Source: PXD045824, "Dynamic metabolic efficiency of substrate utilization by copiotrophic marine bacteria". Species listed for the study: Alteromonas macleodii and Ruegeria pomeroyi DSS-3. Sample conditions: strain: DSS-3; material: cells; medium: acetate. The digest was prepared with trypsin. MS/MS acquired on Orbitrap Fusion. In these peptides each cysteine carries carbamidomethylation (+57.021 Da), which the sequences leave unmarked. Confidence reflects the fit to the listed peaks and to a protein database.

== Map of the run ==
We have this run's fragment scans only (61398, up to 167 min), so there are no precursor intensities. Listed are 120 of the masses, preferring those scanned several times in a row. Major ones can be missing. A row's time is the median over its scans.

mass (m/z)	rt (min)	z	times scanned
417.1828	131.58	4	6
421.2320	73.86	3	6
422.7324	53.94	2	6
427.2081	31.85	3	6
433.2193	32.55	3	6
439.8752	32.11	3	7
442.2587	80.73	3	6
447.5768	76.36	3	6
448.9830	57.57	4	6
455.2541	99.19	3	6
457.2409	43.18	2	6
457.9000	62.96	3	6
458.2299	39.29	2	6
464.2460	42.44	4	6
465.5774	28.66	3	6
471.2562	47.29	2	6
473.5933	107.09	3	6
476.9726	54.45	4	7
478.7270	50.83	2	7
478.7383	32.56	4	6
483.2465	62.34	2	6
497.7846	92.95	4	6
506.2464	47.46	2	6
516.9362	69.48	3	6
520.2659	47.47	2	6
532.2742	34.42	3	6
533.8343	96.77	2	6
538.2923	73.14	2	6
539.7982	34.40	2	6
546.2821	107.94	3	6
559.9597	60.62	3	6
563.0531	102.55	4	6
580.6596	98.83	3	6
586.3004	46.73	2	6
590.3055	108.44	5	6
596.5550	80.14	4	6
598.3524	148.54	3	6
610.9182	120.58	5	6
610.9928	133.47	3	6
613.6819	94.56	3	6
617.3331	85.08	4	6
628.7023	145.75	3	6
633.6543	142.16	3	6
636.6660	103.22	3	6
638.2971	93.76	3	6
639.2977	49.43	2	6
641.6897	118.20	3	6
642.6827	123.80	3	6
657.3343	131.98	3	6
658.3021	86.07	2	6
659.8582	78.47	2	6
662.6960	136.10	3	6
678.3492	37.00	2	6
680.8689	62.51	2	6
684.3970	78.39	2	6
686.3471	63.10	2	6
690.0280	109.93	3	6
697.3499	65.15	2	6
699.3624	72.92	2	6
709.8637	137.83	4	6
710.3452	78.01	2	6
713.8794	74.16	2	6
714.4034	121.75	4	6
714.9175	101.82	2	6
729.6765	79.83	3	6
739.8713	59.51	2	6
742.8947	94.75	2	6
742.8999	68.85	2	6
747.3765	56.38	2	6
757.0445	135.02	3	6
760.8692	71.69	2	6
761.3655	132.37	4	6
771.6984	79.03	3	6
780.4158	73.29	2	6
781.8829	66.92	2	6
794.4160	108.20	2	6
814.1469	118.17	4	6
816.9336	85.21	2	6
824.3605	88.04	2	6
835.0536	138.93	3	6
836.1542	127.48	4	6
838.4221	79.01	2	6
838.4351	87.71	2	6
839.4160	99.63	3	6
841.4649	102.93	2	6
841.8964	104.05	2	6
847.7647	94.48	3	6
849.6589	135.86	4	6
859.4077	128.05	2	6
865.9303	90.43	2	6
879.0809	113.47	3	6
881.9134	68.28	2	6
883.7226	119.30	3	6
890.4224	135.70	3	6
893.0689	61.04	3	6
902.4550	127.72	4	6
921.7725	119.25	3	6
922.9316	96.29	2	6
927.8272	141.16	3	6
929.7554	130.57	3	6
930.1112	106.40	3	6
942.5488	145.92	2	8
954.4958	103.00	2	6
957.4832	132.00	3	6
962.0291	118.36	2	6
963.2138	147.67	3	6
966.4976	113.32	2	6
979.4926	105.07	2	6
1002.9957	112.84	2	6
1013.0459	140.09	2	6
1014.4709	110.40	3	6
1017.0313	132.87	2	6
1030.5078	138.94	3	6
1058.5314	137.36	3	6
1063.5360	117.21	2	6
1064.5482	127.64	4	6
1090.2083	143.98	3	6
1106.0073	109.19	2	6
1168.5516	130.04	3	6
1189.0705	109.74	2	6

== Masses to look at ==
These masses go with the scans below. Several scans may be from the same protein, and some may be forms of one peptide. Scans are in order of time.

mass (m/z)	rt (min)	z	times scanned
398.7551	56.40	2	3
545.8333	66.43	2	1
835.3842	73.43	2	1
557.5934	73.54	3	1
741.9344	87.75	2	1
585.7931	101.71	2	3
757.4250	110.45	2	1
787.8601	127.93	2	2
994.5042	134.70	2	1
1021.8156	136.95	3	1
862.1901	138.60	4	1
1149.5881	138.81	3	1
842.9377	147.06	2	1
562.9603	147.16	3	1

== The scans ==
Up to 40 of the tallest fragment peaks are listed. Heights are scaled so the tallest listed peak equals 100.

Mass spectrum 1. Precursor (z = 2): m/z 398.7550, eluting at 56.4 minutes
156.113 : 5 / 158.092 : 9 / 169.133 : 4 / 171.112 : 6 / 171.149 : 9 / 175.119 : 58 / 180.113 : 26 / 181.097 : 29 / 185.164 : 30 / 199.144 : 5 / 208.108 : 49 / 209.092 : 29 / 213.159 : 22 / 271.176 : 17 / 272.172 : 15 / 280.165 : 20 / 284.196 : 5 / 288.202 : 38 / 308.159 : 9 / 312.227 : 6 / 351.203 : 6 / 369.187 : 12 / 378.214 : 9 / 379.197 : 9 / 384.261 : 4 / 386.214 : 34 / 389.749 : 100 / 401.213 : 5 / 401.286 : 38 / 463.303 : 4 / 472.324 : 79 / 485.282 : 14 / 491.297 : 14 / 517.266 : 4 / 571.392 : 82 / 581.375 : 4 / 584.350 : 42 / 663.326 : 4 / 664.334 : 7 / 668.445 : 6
Putative peptide: QPVAIIR (prob. 90%)
From: Fumarate hydratase class II (fumC, Q5LS64)
Assignments: [(158.092, "y(1)-NH3"), (171.112, "int VA"), (175.119, "y(1)"), (208.108, "b(2)-H2O"), (209.092, "b(2)-NH3"), (271.176, "y(2)-NH3"), (284.196, "int VAI"), (288.202, "y(2)"), (308.159, "b(3)-NH3"), (378.214, "b(4)-H2O"), (379.197, "b(4)-NH3"), (384.261, "y(3)-NH3"), (389.749, "precursor-H2O++"), (401.286, "y(3)"), (472.324, "y(4)"), (491.297, "b(5)-H2O"), (571.392, "y(5)"), (668.445, "y(6)")]
Likely interfering peptide: LVVVPGGR (2+), giving b(2) 213.159, b(3) 312.227, y(4) 386.214, y(5) 485.282, y(6) 584.350

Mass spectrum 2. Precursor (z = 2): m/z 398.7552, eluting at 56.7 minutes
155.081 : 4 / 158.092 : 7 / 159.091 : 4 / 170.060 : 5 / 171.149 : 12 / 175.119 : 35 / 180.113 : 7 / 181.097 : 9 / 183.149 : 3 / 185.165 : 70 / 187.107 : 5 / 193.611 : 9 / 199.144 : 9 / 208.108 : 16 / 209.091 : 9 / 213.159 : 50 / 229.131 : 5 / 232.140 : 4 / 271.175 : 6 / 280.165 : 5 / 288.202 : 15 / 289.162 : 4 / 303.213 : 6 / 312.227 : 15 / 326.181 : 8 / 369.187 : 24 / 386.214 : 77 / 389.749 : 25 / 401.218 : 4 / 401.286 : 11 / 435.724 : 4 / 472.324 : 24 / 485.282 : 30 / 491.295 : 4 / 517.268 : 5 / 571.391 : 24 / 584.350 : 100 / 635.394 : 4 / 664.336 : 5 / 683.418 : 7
Putative peptide: LVVVPGGR (prob. 99%)
From: Uncharacterized protein (SPO2924, Q5LPC4)
Assignments: [(155.081, "int PG"), (158.092, "y(1)-NH3"), (171.149, "int VV-CO"), (175.119, "y(1)"), (185.165, "a(2)"), (193.611, "y(4)++"), (199.144, "int VV"), (213.159, "b(2)"), (232.140, "y(2)"), (289.162, "y(3)"), (312.227, "b(3)"), (369.187, "y(4)-NH3"), (386.214, "y(4)"), (389.749, "precursor-H2O++"), (485.282, "y(5)"), (584.350, "y(6)"), (683.418, "y(7)")]

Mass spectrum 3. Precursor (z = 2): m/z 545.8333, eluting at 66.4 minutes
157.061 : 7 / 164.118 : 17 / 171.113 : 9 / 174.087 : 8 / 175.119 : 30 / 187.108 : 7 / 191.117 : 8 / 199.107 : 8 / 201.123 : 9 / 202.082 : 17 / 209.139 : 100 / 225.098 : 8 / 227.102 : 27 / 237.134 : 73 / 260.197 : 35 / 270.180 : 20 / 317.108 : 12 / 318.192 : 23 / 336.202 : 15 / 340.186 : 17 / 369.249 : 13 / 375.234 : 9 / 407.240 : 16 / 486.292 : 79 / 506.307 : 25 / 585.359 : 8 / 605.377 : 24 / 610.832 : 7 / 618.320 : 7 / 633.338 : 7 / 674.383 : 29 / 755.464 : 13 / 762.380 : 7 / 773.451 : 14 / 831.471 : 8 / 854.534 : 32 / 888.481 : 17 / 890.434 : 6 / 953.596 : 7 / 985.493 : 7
Putative peptide: HVVAVVPEIK (prob. 99%)
From: Uncharacterized protein (SPO2924, Q5LPC4)
Assignments: [(171.113, "int VA"), (199.107, "int PE-CO"), (209.139, "a(2)"), (227.102, "int PE"), (237.134, "b(2)"), (260.197, "y(2)"), (270.180, "int VVA"), (318.192, "b(3)-H2O"), (336.202, "b(3)"), (340.186, "int PEI"), (369.249, "int VVAV"), (407.240, "b(4)"), (486.292, "y(4)"), (506.307, "b(5)"), (585.359, "y(5)"), (605.377, "b(6)"), (755.464, "y(7)"), (831.471, "b(8)"), (854.534, "y(8)"), (953.596, "y(9)")]
Likely interfering peptide: NSDVEGISIR (2+), giving y(1) 175.119, b(2) 202.082, b(3) 317.108, y(3) 375.234, y(6) 674.383, y(7) 773.451, y(8) 888.481

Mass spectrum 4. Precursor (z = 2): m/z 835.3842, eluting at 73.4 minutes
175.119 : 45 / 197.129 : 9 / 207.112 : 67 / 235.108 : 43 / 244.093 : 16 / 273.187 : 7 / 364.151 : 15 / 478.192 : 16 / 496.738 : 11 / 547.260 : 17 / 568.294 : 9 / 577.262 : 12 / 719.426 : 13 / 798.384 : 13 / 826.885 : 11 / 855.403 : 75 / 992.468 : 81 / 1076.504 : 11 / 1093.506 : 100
Putative peptide: SFENVTHGTEMVYR (prob. 99%)
From: Acetyltransferase, GNAT family (SPO3248, Q5LNF7)
Assignments: [(175.119, "y(1)"), (207.112, "a(2)"), (235.108, "b(2)"), (244.093, "int EN"), (364.151, "b(3)"), (478.192, "b(4)"), (496.738, "y(8)++"), (547.260, "y(9)++"), (568.294, "y(4)"), (577.262, "b(5)"), (798.384, "y(6)"), (855.403, "y(7)"), (992.468, "y(8)"), (1093.506, "y(9)")]

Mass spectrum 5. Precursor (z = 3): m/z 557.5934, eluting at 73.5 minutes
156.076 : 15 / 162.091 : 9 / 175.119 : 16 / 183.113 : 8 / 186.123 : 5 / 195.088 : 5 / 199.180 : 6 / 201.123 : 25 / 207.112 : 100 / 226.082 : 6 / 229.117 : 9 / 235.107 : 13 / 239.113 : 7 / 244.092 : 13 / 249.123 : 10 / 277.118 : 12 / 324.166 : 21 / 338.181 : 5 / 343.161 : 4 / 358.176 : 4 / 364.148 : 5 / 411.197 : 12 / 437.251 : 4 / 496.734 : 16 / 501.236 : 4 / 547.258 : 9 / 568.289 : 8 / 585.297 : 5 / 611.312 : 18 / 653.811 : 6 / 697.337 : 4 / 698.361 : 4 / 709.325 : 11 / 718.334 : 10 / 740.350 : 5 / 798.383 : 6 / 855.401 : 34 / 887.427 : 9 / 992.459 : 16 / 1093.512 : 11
Putative peptide: SFENVTHGTEMVYR selected as M+1 (prob. 99%)
From: Acetyltransferase, GNAT family (SPO3248, Q5LNF7)
Assignments: [(175.119, "y(1)"), (183.113, "int VT-H2O"), (195.088, "int HG"), (201.123, "int VT"), (207.112, "a(2)"), (226.082, "int EN-H2O"), (235.107, "b(2)"), (239.113, "int TH"), (244.092, "int EN"), (249.123, "int FE-CO"), (277.118, "int FE"), (338.181, "y(2)"), (343.161, "int ENV"), (364.148, "b(3)"), (437.251, "y(3)"), (496.734, "y(8)++"), (547.258, "y(9)++"), (568.289, "y(4)"), (653.811, "y(11)++"), (697.337, "y(5)"), (709.325, "y(12)-H2O++"), (718.334, "y(12)++"), (798.383, "y(6)"), (855.401, "y(7)"), (992.459, "y(8)"), (1093.512, "y(9)")]

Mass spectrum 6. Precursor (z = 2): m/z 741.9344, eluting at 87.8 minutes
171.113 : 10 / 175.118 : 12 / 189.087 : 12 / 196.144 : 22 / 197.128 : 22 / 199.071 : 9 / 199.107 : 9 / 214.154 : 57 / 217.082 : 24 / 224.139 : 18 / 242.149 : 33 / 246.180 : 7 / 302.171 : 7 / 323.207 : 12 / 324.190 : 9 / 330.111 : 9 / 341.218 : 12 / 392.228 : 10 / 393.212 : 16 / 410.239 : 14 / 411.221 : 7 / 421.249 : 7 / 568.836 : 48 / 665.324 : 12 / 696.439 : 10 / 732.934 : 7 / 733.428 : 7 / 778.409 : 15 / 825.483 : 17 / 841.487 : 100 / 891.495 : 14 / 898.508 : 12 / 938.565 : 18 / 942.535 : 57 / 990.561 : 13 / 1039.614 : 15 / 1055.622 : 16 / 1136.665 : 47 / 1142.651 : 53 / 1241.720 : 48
Putative peptide: QIVSITPGGTQIIR (prob. 90%)
From: Transcriptional regulator, MarR family (SPO3689, Q5LM75)
Assignments: [(171.113, "int TP-CO"), (175.118, "y(1)"), (199.107, "int TP"), (214.154, "a(2)"), (224.139, "b(2)-H2O"), (242.149, "b(2)"), (302.171, "int SIT"), (323.207, "b(3)-H2O"), (324.190, "b(3)-NH3"), (341.218, "b(3)"), (410.239, "b(4)-H2O"), (411.221, "b(4)-NH3"), (421.249, "y(8)++"), (732.934, "precursor-H2O++"), (733.428, "precursor-NH3++"), (841.487, "y(8)"), (942.535, "y(9)"), (1055.622, "y(10)"), (1142.651, "y(11)"), (1241.720, "y(12)")]
Likely interfering peptide: DTMPTLESHILVK (2+), giving b(2) 217.082, y(2) 246.180, y(6) 696.439, y(7) 825.483, y(8) 938.565, y(9) 1039.614, y(10) 1136.665

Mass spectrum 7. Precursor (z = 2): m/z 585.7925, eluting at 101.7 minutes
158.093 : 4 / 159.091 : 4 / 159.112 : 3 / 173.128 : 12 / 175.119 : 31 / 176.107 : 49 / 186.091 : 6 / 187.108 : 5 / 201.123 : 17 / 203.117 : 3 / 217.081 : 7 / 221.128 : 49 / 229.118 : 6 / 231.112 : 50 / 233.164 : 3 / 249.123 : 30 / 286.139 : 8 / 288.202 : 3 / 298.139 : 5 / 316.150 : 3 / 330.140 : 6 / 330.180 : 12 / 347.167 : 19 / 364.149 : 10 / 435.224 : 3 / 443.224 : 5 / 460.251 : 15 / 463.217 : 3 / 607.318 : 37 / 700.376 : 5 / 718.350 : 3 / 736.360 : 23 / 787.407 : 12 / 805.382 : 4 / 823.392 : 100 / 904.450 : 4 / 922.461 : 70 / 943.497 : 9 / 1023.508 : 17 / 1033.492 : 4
Putative peptide: FTVSEFIGDR (prob. 99%)
From: Sodium/solute symporter family protein (SPO1810, Q5LSF8)
Assignments: [(158.093, "y(1)-NH3"), (159.112, "int VS-CO"), (173.128, "int TV-CO"), (175.119, "y(1)"), (187.108, "int VS"), (201.123, "int TV"), (217.081, "int SE"), (221.128, "a(2)"), (231.112, "b(2)-H2O"), (249.123, "b(2)"), (286.139, "int IGD"), (298.139, "int VSE-H2O"), (316.150, "int VSE"), (330.140, "y(3)-NH3"), (330.180, "b(3)-H2O"), (347.167, "y(3)"), (364.149, "int SEF"), (435.224, "b(4)"), (443.224, "y(4)-NH3"), (460.251, "y(4)"), (463.217, "int VSEF"), (607.318, "y(5)"), (718.350, "y(6)-H2O"), (736.360, "y(6)"), (805.382, "y(7)-H2O"), (823.392, "y(7)"), (904.450, "y(8)-H2O"), (922.461, "y(8)"), (1023.508, "y(9)")]

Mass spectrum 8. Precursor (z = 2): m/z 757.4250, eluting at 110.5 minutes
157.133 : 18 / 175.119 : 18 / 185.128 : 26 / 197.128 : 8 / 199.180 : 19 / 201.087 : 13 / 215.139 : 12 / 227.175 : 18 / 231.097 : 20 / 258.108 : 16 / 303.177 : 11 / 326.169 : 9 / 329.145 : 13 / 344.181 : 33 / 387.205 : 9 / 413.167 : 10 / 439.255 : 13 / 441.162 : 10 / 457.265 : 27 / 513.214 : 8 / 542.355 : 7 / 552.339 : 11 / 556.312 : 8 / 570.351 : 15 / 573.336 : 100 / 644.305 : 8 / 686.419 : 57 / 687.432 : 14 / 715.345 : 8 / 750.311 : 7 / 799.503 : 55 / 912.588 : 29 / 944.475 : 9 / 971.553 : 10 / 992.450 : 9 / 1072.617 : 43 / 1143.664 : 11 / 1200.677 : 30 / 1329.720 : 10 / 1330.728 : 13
Putative peptide: IAEGACLLLPSLTR (prob. 99%)
From: Transcriptional regulator, MarR family (SPO3689, Q5LM75)
Assignments: [(157.133, "a(2)"), (175.119, "y(1)"), (185.128, "b(2)"), (197.128, "int LT-H2O"), (199.180, "int LL-CO"), (201.087, "int AE"), (215.139, "int LT"), (227.175, "int LL"), (258.108, "int AEG"), (329.145, "int AEGA"), (387.205, "int CLL"), (556.312, "y(5)-NH3"), (573.336, "y(5)"), (686.419, "y(6)"), (715.345, "b(7)"), (799.503, "y(7)"), (912.588, "y(8)"), (1072.617, "y(9)"), (1143.664, "y(10)"), (1200.677, "y(11)"), (1329.720, "y(12)"), (1330.728, "y(12) isotope")]

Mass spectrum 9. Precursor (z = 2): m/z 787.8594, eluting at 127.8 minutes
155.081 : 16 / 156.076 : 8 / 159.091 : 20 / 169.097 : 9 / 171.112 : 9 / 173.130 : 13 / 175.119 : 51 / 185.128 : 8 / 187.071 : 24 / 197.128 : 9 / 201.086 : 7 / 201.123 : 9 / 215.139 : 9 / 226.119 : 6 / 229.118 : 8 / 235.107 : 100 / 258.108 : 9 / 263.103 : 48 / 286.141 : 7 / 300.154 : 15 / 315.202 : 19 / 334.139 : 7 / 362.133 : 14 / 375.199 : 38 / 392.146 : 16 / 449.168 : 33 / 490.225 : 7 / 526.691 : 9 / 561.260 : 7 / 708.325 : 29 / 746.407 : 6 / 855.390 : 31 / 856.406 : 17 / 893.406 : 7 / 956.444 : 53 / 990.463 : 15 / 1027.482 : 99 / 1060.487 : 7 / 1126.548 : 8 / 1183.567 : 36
Putative peptide: DFEGVATFFADAER (prob. 99%)
From: Acetyltransferase, GNAT family (SPO3248, Q5LNF7)
Assignments: [(171.112, "int VA"), (175.119, "y(1)"), (187.071, "int EG"), (201.086, "int AE"), (235.107, "a(2)"), (258.108, "int ADA"), (263.103, "b(2)"), (286.141, "int EGV"), (334.139, "int FEG"), (375.199, "y(3)"), (392.146, "b(3)"), (449.168, "b(4)"), (490.225, "y(4)"), (561.260, "y(5)"), (708.325, "y(6)"), (855.390, "y(7)"), (956.444, "y(8)"), (1027.482, "y(9)"), (1126.548, "y(10)"), (1183.567, "y(11)")]

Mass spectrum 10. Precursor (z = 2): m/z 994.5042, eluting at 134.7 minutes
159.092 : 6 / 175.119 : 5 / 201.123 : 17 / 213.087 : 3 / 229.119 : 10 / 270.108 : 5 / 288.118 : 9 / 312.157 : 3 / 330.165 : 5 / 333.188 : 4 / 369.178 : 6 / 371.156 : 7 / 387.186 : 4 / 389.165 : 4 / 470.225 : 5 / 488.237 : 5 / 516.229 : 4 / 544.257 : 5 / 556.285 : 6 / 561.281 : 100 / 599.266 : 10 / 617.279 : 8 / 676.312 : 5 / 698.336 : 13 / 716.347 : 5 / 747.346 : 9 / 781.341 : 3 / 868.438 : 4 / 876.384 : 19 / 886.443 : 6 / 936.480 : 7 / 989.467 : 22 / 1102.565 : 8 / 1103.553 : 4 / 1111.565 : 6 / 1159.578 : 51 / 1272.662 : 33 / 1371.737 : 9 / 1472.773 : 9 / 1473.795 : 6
Putative peptide: DITGETVLGLIEADPMTGR (prob. 99%)
From: Uncharacterized protein (SPO2924, Q5LPC4)
Assignments: [(175.119, "y(1)"), (201.123, "a(2)"), (213.087, "int DP"), (229.119, "b(2)"), (270.108, "int TGE-H2O"), (288.118, "int TGE"), (312.157, "b(3)-H2O"), (330.165, "b(3)"), (333.188, "y(3)"), (369.178, "b(4)-H2O"), (387.186, "b(4)"), (389.165, "int TGET"), (488.237, "a(5)"), (516.229, "b(5)"), (544.257, "y(5)-NH3"), (561.281, "y(5)"), (599.266, "b(6)-H2O"), (617.279, "b(6)"), (676.312, "y(6)"), (698.336, "b(7)-H2O"), (716.347, "b(7)"), (747.346, "y(7)"), (868.438, "b(9)-H2O"), (876.384, "y(8)"), (886.443, "b(9)"), (989.467, "y(9)"), (1102.565, "y(10)"), (1159.578, "y(11)"), (1272.662, "y(12)"), (1371.737, "y(13)"), (1472.773, "y(14)")]

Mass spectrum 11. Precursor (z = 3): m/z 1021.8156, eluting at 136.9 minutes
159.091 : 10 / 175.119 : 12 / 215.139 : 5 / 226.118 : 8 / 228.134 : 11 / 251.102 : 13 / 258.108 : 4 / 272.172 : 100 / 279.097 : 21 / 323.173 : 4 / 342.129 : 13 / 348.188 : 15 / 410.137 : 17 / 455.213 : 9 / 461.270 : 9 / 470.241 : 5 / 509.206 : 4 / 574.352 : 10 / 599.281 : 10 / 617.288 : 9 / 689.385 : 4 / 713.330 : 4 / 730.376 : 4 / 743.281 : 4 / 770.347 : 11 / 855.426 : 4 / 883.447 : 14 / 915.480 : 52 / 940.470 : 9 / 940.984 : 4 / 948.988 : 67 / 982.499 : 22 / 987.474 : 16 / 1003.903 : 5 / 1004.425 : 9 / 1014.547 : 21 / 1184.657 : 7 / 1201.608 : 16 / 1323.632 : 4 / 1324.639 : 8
Putative peptide: LNITDMFWPNGTDGEAVTIEQIETDPR selected as M+1 (prob. 65%); LNITDM[Oxidation]FWPNGTNGEAVSIEQIETDPR (prob. 20%)
Another sequence also explains some of the peaks.
From: Sodium/solute symporter family protein (SPO1810, Q5LSF8), if the peptide is right
Assignments (best match): [(159.091, "W immonium"), (175.119, "y(1)"), (228.134, "b(2)"), (258.108, "int GEA"), (272.172, "y(2)"), (470.241, "y(4)-H2O"), (599.281, "y(5)-H2O"), (617.288, "y(5)"), (730.376, "y(6)"), (987.474, "y(8)"), (1201.608, "y(10)")]

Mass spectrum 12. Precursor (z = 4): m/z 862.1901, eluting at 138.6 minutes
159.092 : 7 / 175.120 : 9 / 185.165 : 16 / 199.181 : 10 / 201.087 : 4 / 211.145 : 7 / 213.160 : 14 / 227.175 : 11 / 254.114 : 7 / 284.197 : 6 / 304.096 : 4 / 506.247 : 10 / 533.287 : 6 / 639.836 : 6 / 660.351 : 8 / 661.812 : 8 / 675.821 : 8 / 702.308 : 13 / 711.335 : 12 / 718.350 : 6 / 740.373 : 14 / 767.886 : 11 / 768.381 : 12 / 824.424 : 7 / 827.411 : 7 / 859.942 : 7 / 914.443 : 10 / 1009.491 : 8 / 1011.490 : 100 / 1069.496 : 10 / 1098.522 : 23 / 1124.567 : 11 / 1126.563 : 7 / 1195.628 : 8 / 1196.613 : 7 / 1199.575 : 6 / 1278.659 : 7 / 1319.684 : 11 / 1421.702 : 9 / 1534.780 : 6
Putative peptide: VLAEPRPDMPDEALLAVFSQAAIPSSPYAYAR (prob. 90%)
From: Uncharacterized protein (SPO2924, Q5LPC4)
Assignments: [(175.120, "y(1)"), (185.165, "a(2)"), (199.181, "int LL-CO"), (201.087, "int AE"), (211.145, "int IP"), (213.160, "b(2)"), (227.175, "int LL"), (284.197, "b(3)"), (506.247, "y(9)++"), (675.821, "b(12)++"), (711.335, "b(13)++"), (740.373, "y(6)"), (767.886, "b(14)++"), (768.381, "b(14)++ isotope"), (824.424, "b(15)++"), (827.411, "y(7)"), (859.942, "b(16)++"), (914.443, "y(8)"), (1011.490, "y(9)"), (1124.567, "y(10)"), (1195.628, "y(11)"), (1534.780, "b(14)")]

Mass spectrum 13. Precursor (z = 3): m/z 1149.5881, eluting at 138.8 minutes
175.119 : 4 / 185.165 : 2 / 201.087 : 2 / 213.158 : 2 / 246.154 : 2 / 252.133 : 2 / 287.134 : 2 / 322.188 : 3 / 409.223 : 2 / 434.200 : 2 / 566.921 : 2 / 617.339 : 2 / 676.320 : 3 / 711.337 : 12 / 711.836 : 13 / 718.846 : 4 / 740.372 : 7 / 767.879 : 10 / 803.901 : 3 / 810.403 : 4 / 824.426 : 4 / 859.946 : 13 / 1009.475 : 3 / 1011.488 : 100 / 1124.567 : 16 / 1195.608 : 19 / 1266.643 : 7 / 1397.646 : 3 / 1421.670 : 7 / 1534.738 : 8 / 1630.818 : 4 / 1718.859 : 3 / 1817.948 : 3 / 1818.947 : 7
Putative peptide: VLAEPRPDMPDEALLAVFSQAAIPSSPYAYAR selected as M+1 (prob. 90%)
From: Uncharacterized protein (SPO2924, Q5LPC4)
Assignments: [(175.119, "y(1)"), (185.165, "a(2)"), (201.087, "int AE"), (213.158, "b(2)"), (246.154, "y(2)"), (287.134, "int SQA"), (409.223, "y(3)"), (434.200, "int FSQA"), (711.337, "b(13)++"), (711.836, "b(13)++ isotope"), (740.372, "y(6)"), (767.879, "b(14)++"), (824.426, "b(15)++"), (859.946, "b(16)++"), (1011.488, "y(9)"), (1124.567, "y(10)"), (1195.608, "y(11)"), (1266.643, "y(12)"), (1421.670, "b(13)"), (1534.738, "b(14)"), (1630.818, "b(15)-NH3"), (1718.859, "b(16)"), (1817.948, "b(17)"), (1818.947, "b(17) isotope")]

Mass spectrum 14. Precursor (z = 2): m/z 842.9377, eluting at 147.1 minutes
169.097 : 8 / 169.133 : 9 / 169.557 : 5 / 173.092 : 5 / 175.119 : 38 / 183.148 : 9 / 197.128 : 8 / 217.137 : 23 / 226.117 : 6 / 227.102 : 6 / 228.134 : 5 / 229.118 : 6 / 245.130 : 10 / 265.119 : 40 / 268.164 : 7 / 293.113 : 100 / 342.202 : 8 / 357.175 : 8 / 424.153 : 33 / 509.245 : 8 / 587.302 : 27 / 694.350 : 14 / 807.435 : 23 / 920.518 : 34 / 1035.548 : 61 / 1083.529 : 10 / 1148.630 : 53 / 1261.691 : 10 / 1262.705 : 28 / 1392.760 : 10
Putative peptide: YEMLLDLLNELYR (prob. 99%)
From: Transcriptional regulator, MarR family (SPO3689, Q5LM75)
Assignments: [(175.119, "y(1)"), (217.137, "int ML-CO"), (228.134, "int LN"), (229.118, "int LD"), (245.130, "int ML"), (265.119, "a(2)"), (293.113, "b(2)"), (342.202, "int LLD"), (357.175, "int LNE"), (424.153, "b(3)"), (694.350, "y(5)"), (807.435, "y(6)"), (920.518, "y(7)"), (1035.548, "y(8)"), (1148.630, "y(9)"), (1392.760, "y(11)")]

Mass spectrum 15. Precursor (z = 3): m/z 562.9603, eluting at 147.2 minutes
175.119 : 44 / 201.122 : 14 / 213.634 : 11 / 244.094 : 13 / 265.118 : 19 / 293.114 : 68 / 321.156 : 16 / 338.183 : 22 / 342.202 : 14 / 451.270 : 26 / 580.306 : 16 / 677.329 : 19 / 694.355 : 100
Putative peptide: YEMLLDLLNELYR selected as M+2 (prob. 99%)
From: Transcriptional regulator, MarR family (SPO3689, Q5LM75)
Assignments: [(175.119, "y(1)"), (244.094, "int NE"), (265.118, "a(2)"), (293.114, "b(2)"), (321.156, "y(2)-NH3"), (338.183, "y(2)"), (342.202, "int LLD"), (451.270, "y(3)"), (580.306, "y(4)"), (677.329, "y(5)-NH3"), (694.355, "y(5)")]

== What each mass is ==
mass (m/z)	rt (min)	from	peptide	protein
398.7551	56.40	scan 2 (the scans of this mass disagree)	LVVVPGGR	Uncharacterized protein (Q5LPC4)
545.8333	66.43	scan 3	HVVAVVPEIK	Uncharacterized protein (Q5LPC4)
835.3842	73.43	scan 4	SFENVTHGTEMVYR	Acetyltransferase, GNAT family (Q5LNF7)
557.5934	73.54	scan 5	SFENVTHGTEMVYR selected as M+1	Acetyltransferase, GNAT family (Q5LNF7)
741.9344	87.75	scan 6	QIVSITPGGTQIIR	Transcriptional regulator, MarR family (Q5LM75)
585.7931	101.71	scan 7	FTVSEFIGDR	Sodium/solute symporter family protein (Q5LSF8)
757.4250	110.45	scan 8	IAEGACLLLPSLTR	Transcriptional regulator, MarR family (Q5LM75)
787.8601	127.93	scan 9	DFEGVATFFADAER	Acetyltransferase, GNAT family (Q5LNF7)
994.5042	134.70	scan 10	DITGETVLGLIEADPMTGR	Uncharacterized protein (Q5LPC4)
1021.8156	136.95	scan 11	LNITDMFWPNGTDGEAVTIEQIETDPR selected as M+1 (uncertain)	Sodium/solute symporter family protein (Q5LSF8), if the peptide is right
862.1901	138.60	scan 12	VLAEPRPDMPDEALLAVFSQAAIPSSPYAYAR	Uncharacterized protein (Q5LPC4)
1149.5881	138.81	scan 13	VLAEPRPDMPDEALLAVFSQAAIPSSPYAYAR selected as M+1	Uncharacterized protein (Q5LPC4)
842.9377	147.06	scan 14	YEMLLDLLNELYR	Transcriptional regulator, MarR family (Q5LM75)
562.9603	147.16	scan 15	YEMLLDLLNELYR selected as M+2	Transcriptional regulator, MarR family (Q5LM75)

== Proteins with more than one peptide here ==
- Scans 2, 3, 10, 12 and 13: 4 peptides of Uncharacterized protein (SPO2924, Q5LPC4). These scans cover residues 175-184, 225-232 and 309-359 of its 379 residues.
- Scans 4, 5 and 9: 2 peptides of Acetyltransferase, GNAT family (SPO3248, Q5LNF7). These scans cover residues 23-36 and 153-166 of its 178 residues.
- Scans 6, 8, 14 and 15: 3 peptides of Transcriptional regulator, MarR family (SPO3689, Q5LM75). These scans cover residues 75-88, 111-124 and 146-158 of its 162 residues.